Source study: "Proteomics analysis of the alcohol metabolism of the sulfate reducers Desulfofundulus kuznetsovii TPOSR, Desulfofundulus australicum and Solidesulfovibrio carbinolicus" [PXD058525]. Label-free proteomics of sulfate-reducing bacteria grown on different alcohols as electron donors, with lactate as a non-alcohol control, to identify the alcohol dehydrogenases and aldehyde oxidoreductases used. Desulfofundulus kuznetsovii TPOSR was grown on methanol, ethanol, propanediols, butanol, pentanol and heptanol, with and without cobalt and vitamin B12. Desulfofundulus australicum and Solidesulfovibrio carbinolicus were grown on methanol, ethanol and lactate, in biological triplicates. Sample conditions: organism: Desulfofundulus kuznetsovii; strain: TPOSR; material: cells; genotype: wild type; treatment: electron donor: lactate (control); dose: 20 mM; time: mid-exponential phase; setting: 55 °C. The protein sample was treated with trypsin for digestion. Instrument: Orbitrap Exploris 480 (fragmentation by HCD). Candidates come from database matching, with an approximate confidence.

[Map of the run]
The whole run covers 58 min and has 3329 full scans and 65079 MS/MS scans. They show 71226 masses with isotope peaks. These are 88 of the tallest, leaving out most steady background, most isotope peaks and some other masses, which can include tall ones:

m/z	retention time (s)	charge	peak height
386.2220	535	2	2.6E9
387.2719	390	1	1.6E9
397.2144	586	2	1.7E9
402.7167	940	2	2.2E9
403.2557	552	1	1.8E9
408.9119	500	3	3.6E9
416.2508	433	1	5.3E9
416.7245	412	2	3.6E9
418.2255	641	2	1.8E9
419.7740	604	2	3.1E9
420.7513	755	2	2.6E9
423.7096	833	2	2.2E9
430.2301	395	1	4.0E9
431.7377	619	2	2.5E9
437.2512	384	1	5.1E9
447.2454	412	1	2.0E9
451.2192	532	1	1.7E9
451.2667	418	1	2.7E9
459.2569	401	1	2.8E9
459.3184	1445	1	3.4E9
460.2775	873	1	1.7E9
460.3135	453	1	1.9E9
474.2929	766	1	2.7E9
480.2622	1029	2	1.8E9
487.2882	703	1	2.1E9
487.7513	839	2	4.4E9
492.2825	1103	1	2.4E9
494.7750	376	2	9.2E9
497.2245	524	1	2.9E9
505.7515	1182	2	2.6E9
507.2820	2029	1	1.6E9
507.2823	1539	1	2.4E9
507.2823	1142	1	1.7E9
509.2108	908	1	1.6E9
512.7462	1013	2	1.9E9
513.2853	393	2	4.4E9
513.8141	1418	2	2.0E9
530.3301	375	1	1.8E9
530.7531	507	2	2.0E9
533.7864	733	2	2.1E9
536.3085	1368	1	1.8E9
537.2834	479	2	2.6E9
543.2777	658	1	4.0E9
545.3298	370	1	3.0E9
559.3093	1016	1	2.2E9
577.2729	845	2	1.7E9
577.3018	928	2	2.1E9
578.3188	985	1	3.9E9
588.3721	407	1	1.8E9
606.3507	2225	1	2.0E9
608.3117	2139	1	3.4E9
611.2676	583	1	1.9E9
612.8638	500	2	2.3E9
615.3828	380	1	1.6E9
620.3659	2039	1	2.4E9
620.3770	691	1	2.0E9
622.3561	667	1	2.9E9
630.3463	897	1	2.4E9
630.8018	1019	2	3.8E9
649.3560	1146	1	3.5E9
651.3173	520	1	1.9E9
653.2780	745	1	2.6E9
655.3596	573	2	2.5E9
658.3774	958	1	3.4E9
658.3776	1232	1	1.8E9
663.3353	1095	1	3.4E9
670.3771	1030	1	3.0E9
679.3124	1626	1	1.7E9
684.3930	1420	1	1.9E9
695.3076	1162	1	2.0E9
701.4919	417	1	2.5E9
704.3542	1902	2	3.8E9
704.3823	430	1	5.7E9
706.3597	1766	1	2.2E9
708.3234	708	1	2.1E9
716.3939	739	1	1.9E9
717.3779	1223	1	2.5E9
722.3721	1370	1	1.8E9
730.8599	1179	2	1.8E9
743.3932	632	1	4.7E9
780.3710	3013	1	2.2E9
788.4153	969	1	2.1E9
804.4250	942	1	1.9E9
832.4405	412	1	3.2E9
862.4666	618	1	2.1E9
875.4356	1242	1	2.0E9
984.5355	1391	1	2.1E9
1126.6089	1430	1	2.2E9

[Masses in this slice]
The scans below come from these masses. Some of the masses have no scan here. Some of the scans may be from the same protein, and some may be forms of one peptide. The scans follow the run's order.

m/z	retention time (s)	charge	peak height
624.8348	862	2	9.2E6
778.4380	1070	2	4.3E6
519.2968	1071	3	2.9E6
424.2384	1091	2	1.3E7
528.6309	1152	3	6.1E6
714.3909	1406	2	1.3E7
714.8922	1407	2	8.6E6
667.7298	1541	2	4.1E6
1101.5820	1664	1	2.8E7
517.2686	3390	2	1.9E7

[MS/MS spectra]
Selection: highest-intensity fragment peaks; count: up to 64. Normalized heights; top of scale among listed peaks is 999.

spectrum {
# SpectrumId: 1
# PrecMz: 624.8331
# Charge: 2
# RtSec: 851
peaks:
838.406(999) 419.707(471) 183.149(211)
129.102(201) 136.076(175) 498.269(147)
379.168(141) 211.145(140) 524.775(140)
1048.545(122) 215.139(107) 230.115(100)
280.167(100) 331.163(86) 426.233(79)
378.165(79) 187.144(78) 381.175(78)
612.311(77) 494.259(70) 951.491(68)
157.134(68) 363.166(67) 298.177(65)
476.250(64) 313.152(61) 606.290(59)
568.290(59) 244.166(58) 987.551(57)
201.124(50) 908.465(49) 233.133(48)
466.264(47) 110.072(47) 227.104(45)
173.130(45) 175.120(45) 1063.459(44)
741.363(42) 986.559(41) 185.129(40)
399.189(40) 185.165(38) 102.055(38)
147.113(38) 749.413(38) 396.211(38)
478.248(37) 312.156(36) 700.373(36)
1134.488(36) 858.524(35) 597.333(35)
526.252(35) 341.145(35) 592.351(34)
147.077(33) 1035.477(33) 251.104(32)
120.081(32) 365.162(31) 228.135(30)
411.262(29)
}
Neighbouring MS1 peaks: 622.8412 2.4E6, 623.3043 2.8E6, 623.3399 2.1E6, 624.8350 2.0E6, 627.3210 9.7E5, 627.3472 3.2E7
Likeliest peptide: LSPLPENPPER
Certainty: 98%
Other possibilities: n/a
Source protein: YbbR domain-containing protein (SAMN02745219_01094, A0A1M6E4R8, Desulfofundulus thermosubterraneus)
Ion assignments: 175.12 = y1, 498.27 = y4, 612.31 = y5, 741.36 = y6, 838.41 = y7, 419.71 = y7^2+, 951.49 = y8, 476.25 = y8^2+, 1048.55 = y9, 524.78 = y9^2+, 568.29 = y10^2+, 201.12 = b2, 298.18 = b3, 411.26 = b4, 280.17 = b3-H2O, 173.13 = a2, 183.15 = internal-PL-CO, 211.15 = internal-PL, 227.10 = internal-PE, 341.15 = internal-PEN, 102.06 = immonium E

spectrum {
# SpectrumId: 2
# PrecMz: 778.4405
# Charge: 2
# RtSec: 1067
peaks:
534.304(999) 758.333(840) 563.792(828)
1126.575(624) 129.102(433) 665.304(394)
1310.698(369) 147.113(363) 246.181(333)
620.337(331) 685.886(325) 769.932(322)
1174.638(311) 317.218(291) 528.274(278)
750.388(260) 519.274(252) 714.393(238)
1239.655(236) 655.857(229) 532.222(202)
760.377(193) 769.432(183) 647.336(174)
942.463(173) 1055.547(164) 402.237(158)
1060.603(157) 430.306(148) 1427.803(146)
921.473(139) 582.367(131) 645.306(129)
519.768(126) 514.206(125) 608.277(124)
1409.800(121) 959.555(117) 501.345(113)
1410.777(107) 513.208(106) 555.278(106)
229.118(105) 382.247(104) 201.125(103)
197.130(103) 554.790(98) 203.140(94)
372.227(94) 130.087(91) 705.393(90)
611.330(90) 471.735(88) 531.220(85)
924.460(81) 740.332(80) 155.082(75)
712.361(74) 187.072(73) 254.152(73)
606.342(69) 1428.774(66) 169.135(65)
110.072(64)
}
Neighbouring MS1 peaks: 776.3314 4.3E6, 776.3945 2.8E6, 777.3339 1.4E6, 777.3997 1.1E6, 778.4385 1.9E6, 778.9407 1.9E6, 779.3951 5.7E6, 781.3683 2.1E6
Likeliest peptide: KGPVNTDETIALAVK
Certainty: 99%
Other possibilities: n/a
Source protein: Pyruvate kinase C-terminal domain-containing protein (SAMN02745218_02195, A0A1M5BGC8, Desulfofundulus australicus)
Ion assignments: 147.11 = y1, 246.18 = y2, 317.22 = y3, 430.31 = y4, 501.35 = y5, 959.56 = y9, 1060.60 = y10, 1174.64 = y11, 685.89 = y13^2+, 1427.80 = y14, 714.39 = y14^2+, 382.25 = b4, 712.36 = b7, 942.46 = b9, 471.74 = b9^2+, 1055.55 = b10, 528.27 = b10^2+, 1126.58 = b11, 563.79 = b11^2+, 1239.66 = b12, 620.34 = b12^2+, 1310.70 = b13, 655.86 = b13^2+, 1409.80 = b14, 705.39 = b14^2+, 129.10 = y1-H2O, 130.09 = y1-NH3, 1410.78 = y14-NH3, 924.46 = b9-H2O, 519.27 = b10-H2O^2+, 519.77 = b10-NH3^2+, 554.79 = b11-H2O^2+, 555.28 = b11-NH3^2+, 611.33 = b12-H2O^2+, 647.34 = b13-NH3^2+, 769.43 = p-H2O^2+, 769.93 = p-NH3^2+, 155.08 = internal-GP, 169.14 = internal-PV-CO, 197.13 = internal-PV, 254.15 = internal-GPV

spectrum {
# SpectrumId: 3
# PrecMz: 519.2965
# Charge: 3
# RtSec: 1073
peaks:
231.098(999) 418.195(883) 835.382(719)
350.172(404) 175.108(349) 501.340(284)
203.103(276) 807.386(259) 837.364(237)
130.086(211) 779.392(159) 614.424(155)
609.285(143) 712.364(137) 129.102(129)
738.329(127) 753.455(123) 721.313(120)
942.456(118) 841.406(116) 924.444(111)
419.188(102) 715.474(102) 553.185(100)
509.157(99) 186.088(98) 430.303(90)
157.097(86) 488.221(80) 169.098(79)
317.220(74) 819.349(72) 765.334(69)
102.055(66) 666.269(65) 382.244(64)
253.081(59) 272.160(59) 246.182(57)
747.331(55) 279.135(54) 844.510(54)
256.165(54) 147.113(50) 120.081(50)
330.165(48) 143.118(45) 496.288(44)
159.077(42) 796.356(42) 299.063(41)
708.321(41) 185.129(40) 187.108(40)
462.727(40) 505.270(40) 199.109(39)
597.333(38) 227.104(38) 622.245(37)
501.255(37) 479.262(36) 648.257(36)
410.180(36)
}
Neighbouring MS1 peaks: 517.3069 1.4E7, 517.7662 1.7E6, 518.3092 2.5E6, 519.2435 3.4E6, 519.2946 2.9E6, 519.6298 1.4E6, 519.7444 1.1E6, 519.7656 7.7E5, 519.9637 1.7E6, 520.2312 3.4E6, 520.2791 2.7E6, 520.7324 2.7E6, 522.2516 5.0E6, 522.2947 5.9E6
Same neutral mass as scan 2, at another charge and at about the same time. Shared peaks include that scan's b4, b7, b9, y1, y2, y3, y4 and y5.
Likeliest peptide: KGPVNTDETIALAVK
Certainty: 99%
Other possibilities: n/a
Source protein: Pyruvate kinase C-terminal domain-containing protein (SAMN02745218_02195, A0A1M5BGC8, Desulfofundulus australicus)
Ion assignments: 147.11 = y1, 246.18 = y2, 317.22 = y3, 430.30 = y4, 501.34 = y5, 614.42 = y6, 715.47 = y7, 844.51 = y8, 382.24 = b4, 496.29 = b5, 597.33 = b6, 712.36 = b7, 841.41 = b8, 942.46 = b9, 129.10 = y1-H2O, 130.09 = y1-NH3, 169.10 = b2-NH3, 479.26 = b5-NH3, 924.44 = b9-H2O, 462.73 = b9-H2O^2+, 256.17 = internal-ALA, 102.06 = immonium E

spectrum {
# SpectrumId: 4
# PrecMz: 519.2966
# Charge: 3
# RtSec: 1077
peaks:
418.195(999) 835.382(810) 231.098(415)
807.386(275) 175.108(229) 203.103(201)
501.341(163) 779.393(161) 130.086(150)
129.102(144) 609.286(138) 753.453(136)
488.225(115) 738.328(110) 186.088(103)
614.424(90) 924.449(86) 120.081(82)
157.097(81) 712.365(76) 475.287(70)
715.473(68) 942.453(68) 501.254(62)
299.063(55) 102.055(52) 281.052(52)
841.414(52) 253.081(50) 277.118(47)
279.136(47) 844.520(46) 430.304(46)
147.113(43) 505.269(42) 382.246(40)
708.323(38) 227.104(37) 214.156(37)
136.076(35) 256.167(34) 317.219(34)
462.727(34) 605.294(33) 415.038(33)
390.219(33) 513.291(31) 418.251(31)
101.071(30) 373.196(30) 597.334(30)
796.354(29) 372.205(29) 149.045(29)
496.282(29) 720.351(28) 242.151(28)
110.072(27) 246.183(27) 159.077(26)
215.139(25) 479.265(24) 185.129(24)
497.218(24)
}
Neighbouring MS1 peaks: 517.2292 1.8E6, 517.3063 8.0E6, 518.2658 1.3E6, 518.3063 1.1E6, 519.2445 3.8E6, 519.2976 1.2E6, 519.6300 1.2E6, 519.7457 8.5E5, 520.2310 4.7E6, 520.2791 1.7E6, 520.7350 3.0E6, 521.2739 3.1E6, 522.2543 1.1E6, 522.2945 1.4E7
The same precursor as scan 3 and at about the same time. Shared peaks include scan 3's y1, y2, y3, y4, y5, y6, y7 and y8.
Likeliest peptide: KGPVNTDETIALAVK
Certainty: 99%
Other possibilities: n/a
Source protein: Pyruvate kinase C-terminal domain-containing protein (SAMN02745218_02195, A0A1M5BGC8, Desulfofundulus australicus)
Ion assignments: 147.11 = y1, 246.18 = y2, 317.22 = y3, 430.30 = y4, 501.34 = y5, 614.42 = y6, 715.47 = y7, 844.52 = y8, 382.25 = b4, 597.33 = b6, 712.37 = b7, 841.41 = b8, 942.45 = b9, 129.10 = y1-H2O, 130.09 = y1-NH3, 479.27 = b5-NH3, 924.45 = b9-H2O, 462.73 = b9-H2O^2+, 513.29 = p-H2O^3+, 102.06 = immonium E

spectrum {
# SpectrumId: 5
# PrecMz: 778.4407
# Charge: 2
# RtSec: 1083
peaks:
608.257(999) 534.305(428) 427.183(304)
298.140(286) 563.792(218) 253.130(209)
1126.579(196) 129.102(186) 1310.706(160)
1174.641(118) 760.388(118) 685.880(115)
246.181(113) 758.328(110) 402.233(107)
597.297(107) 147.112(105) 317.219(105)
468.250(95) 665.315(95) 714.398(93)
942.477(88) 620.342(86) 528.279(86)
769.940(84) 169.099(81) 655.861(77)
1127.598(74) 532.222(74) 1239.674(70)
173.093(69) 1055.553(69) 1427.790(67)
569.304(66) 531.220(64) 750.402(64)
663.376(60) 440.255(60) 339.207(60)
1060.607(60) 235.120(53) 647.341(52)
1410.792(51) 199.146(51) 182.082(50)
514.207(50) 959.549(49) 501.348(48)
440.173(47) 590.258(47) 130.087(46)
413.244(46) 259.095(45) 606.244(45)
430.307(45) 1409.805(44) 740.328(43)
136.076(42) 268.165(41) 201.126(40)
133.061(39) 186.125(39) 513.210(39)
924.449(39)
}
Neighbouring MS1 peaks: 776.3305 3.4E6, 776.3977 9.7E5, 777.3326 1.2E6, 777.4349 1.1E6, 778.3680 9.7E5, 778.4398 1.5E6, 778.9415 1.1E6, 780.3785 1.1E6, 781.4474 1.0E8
The same precursor as scan 2 and at about the same time. Shared peaks include scan 2's y4, y5, y9, y10, y11, y13^2+, y14 and y14^2+.
Likeliest peptide: KGPVNTDETIALAVK
Certainty: 99%
Other possibilities: n/a
Source protein: Pyruvate kinase C-terminal domain-containing protein (SAMN02745218_02195, A0A1M5BGC8, Desulfofundulus australicus)
Ion assignments: 147.11 = y1, 246.18 = y2, 317.22 = y3, 430.31 = y4, 501.35 = y5, 959.55 = y9, 1060.61 = y10, 1174.64 = y11, 685.88 = y13^2+, 1427.79 = y14, 714.40 = y14^2+, 186.13 = b2, 942.48 = b9, 1055.55 = b10, 528.28 = b10^2+, 1126.58 = b11, 563.79 = b11^2+, 1239.67 = b12, 620.34 = b12^2+, 1310.71 = b13, 655.86 = b13^2+, 129.10 = y1-H2O, 130.09 = y1-NH3, 169.10 = b2-NH3, 924.45 = b9-H2O, 647.34 = b13-NH3^2+, 769.94 = p-NH3^2+

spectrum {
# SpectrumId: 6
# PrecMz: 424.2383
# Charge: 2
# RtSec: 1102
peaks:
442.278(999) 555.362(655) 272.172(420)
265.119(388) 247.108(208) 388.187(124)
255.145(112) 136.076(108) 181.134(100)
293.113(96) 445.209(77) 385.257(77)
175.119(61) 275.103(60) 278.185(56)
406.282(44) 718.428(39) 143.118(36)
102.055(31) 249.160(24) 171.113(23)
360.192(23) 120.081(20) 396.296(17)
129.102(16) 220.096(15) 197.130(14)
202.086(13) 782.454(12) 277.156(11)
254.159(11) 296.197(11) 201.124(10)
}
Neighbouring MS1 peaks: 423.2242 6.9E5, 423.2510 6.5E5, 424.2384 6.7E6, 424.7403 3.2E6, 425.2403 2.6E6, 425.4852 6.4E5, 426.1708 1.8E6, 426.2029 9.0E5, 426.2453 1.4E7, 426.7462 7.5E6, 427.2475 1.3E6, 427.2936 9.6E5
Likeliest peptide: EYGILPR
Certainty: 45%
Other possibilities: EYIGLPR [40%]
Source protein: Formate dehydrogenase, gamma subunit (SAMN02745218_00576, A0A1M4UV30, Desulfofundulus australicus), if the peptide is right
Ion assignments, taking the likeliest candidate: 175.12 = y1, 272.17 = y2, 385.26 = y3, 555.36 = y5, 278.19 = y5^2+, 718.43 = y6, 293.11 = b2, 255.15 = y2-NH3, 275.10 = b2-H2O, 445.21 = b4-H2O, 102.06 = a1, 265.12 = a2, 143.12 = internal-GI-CO, 171.11 = internal-GI, 136.08 = immonium Y

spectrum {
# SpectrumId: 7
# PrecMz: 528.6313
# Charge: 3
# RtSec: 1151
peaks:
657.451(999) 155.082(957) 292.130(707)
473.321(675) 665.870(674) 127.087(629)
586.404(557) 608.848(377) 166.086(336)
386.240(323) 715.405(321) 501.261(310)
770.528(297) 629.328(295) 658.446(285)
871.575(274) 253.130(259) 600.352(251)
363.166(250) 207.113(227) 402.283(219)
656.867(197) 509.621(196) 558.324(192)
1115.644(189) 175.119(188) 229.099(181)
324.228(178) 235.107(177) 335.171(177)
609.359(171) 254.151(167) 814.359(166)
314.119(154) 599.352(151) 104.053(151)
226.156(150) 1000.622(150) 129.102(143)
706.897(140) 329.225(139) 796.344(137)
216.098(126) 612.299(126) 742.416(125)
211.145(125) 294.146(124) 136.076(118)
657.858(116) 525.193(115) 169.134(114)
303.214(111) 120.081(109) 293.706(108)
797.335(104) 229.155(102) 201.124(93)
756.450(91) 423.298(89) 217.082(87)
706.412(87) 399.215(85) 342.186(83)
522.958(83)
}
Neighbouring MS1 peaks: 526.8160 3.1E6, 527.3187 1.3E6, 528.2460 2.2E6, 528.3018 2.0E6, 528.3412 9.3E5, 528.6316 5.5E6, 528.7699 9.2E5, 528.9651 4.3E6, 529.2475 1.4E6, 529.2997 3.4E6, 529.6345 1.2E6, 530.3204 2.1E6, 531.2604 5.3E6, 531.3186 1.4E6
Likeliest peptide: GPVNTDETIALAVKR
Certainty: 99%
Other possibilities: n/a
Source protein: Pyruvate kinase C-terminal domain-containing protein (SAMN02745218_02195, A0A1M5BGC8, Desulfofundulus australicus)
Ion assignments: 175.12 = y1, 303.21 = y2, 402.28 = y3, 473.32 = y4, 586.40 = y5, 293.71 = y5^2+, 329.23 = y6^2+, 770.53 = y7, 871.58 = y8, 1000.62 = y9, 1115.64 = y10, 558.32 = y10^2+, 608.85 = y11^2+, 665.87 = y12^2+, 715.41 = y13^2+, 509.62 = y14^3+, 155.08 = b2, 254.15 = b3, 814.36 = b8, 656.87 = y12-H2O^2+, 706.90 = y13-NH3^2+, 796.34 = b8-H2O, 797.34 = b8-NH3, 127.09 = a2, 226.16 = a3, 522.96 = p-NH3^3+, 216.10 = internal-NT, 217.08 = internal-TD

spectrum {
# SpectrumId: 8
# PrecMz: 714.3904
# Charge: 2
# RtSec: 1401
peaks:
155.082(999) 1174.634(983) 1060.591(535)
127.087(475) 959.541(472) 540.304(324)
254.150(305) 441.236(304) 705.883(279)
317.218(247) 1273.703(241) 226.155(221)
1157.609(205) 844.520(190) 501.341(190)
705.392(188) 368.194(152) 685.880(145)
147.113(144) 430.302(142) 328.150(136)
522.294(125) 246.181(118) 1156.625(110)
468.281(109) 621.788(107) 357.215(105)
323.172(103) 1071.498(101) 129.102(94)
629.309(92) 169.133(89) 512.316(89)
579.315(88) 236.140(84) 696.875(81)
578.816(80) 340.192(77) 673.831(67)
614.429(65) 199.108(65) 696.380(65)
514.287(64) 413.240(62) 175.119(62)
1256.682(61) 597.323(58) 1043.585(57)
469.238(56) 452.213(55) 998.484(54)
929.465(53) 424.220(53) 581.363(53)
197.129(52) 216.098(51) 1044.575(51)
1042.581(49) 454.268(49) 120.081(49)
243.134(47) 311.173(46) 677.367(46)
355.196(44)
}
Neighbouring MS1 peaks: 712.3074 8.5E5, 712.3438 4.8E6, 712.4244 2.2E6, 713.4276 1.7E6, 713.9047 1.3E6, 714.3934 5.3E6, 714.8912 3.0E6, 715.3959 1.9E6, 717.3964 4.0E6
Relative to scan 2, the neutral mass is about 128.10 Da lighter. Shared peaks include scan 2's y2, y3, y4, y5, y9, y10, y11 and y13^2+. Moved by the same mass: scan 2's b4 to 254.15 (b3 here), b11 to 998.48 (b10 here).
Likeliest peptide: GPVNTDETIALAVK
Certainty: 99%
Other possibilities: n/a
Source protein: Pyruvate kinase C-terminal domain-containing protein (SAMN02745218_02195, A0A1M5BGC8, Desulfofundulus australicus)
Ion assignments: 147.11 = y1, 246.18 = y2, 317.22 = y3, 430.30 = y4, 501.34 = y5, 614.43 = y6, 844.52 = y8, 959.54 = y9, 1060.59 = y10, 1174.63 = y11, 1273.70 = y12, 685.88 = y13^2+, 155.08 = b2, 254.15 = b3, 368.19 = b4, 469.24 = b5, 998.48 = b10, 129.10 = y1-H2O, 1042.58 = y10-H2O, 1156.63 = y11-H2O, 1157.61 = y11-NH3, 578.82 = y11-H2O^2+, 1256.68 = y12-NH3, 677.37 = y13-NH3^2+, 236.14 = b3-H2O, 452.21 = b5-NH3, 127.09 = a2, 226.16 = a3, 705.39 = p-H2O^2+, 705.88 = p-NH3^2+, 169.13 = internal-PV-CO, 197.13 = internal-PV, 216.10 = internal-NT, 311.17 = internal-PVN, 579.32 = y11-H2O^2+ iso1, 1043.59 = y10-H2O iso1

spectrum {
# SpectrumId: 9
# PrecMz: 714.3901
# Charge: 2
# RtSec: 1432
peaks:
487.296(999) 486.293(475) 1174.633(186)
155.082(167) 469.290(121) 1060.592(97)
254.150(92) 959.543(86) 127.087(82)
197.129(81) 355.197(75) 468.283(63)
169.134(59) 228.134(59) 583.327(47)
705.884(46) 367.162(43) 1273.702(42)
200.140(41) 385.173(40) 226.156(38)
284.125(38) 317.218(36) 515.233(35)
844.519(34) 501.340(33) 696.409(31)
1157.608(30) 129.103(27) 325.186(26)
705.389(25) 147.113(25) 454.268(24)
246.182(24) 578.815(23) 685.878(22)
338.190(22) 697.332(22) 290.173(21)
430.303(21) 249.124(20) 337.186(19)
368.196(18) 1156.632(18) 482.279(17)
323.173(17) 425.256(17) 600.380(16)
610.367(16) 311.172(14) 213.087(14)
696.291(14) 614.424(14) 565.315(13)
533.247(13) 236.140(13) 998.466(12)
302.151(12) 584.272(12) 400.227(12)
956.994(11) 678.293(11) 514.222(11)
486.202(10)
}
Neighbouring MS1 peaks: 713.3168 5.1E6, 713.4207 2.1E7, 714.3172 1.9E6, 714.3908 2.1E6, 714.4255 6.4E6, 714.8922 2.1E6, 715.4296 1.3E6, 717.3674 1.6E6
The same precursor as scan 8. Shared peaks include scan 8's y5, y6, y8, y9, y10, y11, y12 and y13^2+.
Likeliest peptide: GPVNTDETIALAVK
Certainty: 99%
Other possibilities: n/a
Source protein: Pyruvate kinase C-terminal domain-containing protein (SAMN02745218_02195, A0A1M5BGC8, Desulfofundulus australicus)
Ion assignments: 147.11 = y1, 246.18 = y2, 317.22 = y3, 430.30 = y4, 501.34 = y5, 614.42 = y6, 844.52 = y8, 959.54 = y9, 1060.59 = y10, 1174.63 = y11, 1273.70 = y12, 685.88 = y13^2+, 155.08 = b2, 254.15 = b3, 368.20 = b4, 584.27 = b6, 129.10 = y1-H2O, 1156.63 = y11-H2O, 1157.61 = y11-NH3, 578.82 = y11-H2O^2+, 236.14 = b3-H2O, 696.29 = b7-NH3, 127.09 = a2, 226.16 = a3, 705.39 = p-H2O^2+, 705.88 = p-NH3^2+, 311.17 = internal-PVN

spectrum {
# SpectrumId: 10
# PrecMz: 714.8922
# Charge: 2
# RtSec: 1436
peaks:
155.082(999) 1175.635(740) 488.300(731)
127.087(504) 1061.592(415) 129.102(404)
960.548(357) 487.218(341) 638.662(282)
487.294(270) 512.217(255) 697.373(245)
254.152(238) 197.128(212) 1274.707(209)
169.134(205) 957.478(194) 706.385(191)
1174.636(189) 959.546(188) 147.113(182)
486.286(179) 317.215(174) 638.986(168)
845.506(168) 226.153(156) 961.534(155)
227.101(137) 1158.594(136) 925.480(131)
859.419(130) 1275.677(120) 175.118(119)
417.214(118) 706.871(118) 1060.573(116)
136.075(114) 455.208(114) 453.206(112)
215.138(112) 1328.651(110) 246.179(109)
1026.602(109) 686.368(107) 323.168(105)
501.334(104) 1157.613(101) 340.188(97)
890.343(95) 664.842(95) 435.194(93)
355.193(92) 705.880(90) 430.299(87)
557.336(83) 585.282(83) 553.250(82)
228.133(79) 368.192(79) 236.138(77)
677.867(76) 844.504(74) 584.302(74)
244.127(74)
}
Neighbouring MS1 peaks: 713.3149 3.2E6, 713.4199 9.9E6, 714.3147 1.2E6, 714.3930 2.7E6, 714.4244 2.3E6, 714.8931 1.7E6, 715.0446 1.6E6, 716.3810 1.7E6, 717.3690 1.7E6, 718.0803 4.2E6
Likeliest peptide: GPVNTDETIALAVK as its M+1 isotope
Certainty: 99%
Other possibilities: n/a
Source protein: Pyruvate kinase C-terminal domain-containing protein (SAMN02745218_02195, A0A1M5BGC8, Desulfofundulus australicus)
Ion assignments: 147.11 = y1, 246.18 = y2, 317.22 = y3, 430.30 = y4, 501.33 = y5, 844.50 = y8, 959.55 = y9, 1060.57 = y10, 1174.64 = y11, 155.08 = b2, 254.15 = b3, 368.19 = b4, 129.10 = y1-H2O, 1157.61 = y11-NH3, 236.14 = b3-H2O, 127.09 = a2, 226.15 = a3, 705.88 = p-NH3^2+, 706.39 = p-NH3^2+ iso1, 845.51 = y8 iso1, 960.55 = y9 iso1, 1175.64 = y11 iso1

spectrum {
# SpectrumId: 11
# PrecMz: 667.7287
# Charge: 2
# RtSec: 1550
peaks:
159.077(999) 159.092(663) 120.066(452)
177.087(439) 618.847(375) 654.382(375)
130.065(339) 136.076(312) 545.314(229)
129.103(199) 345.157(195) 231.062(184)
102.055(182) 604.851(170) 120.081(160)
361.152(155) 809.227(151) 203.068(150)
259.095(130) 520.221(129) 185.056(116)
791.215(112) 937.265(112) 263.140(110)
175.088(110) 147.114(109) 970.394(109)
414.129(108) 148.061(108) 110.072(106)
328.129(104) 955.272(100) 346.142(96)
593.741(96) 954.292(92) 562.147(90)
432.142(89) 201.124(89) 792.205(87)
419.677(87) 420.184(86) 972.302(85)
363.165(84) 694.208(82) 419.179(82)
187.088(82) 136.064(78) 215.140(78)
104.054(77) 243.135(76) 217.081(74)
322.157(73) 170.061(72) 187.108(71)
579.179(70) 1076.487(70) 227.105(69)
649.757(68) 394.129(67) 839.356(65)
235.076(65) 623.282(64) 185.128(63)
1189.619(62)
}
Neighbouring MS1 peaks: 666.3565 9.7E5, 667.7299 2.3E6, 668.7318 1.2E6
Likeliest peptide: none found

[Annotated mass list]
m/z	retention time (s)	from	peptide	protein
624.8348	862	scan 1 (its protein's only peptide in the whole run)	LSPLPENPPER	YbbR domain-containing protein (A0A1M6E4R8) (rests on one peptide)
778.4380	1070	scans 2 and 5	KGPVNTDETIALAVK	Pyruvate kinase C-terminal domain-containing protein (A0A1M5BGC8)
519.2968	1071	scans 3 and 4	KGPVNTDETIALAVK	Pyruvate kinase C-terminal domain-containing protein (A0A1M5BGC8)
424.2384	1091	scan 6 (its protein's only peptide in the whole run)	EYGILPR (only a guess)	Formate dehydrogenase, gamma subunit (A0A1M4UV30), if the peptide is right (rests on one peptide)
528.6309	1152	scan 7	GPVNTDETIALAVKR	Pyruvate kinase C-terminal domain-containing protein (A0A1M5BGC8)
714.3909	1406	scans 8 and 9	GPVNTDETIALAVK	Pyruvate kinase C-terminal domain-containing protein (A0A1M5BGC8)
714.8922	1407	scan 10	GPVNTDETIALAVK as its M+1 isotope	Pyruvate kinase C-terminal domain-containing protein (A0A1M5BGC8)
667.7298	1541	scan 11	no label	-
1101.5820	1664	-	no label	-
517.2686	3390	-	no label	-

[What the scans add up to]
- Scans 2, 3, 4, 5, 7, 8, 9 and 10: 3 peptides of Pyruvate kinase C-terminal domain-containing protein (SAMN02745218_02195, A0A1M5BGC8, Desulfofundulus australicus). These scans cover residues 6-21 of its 181 residues.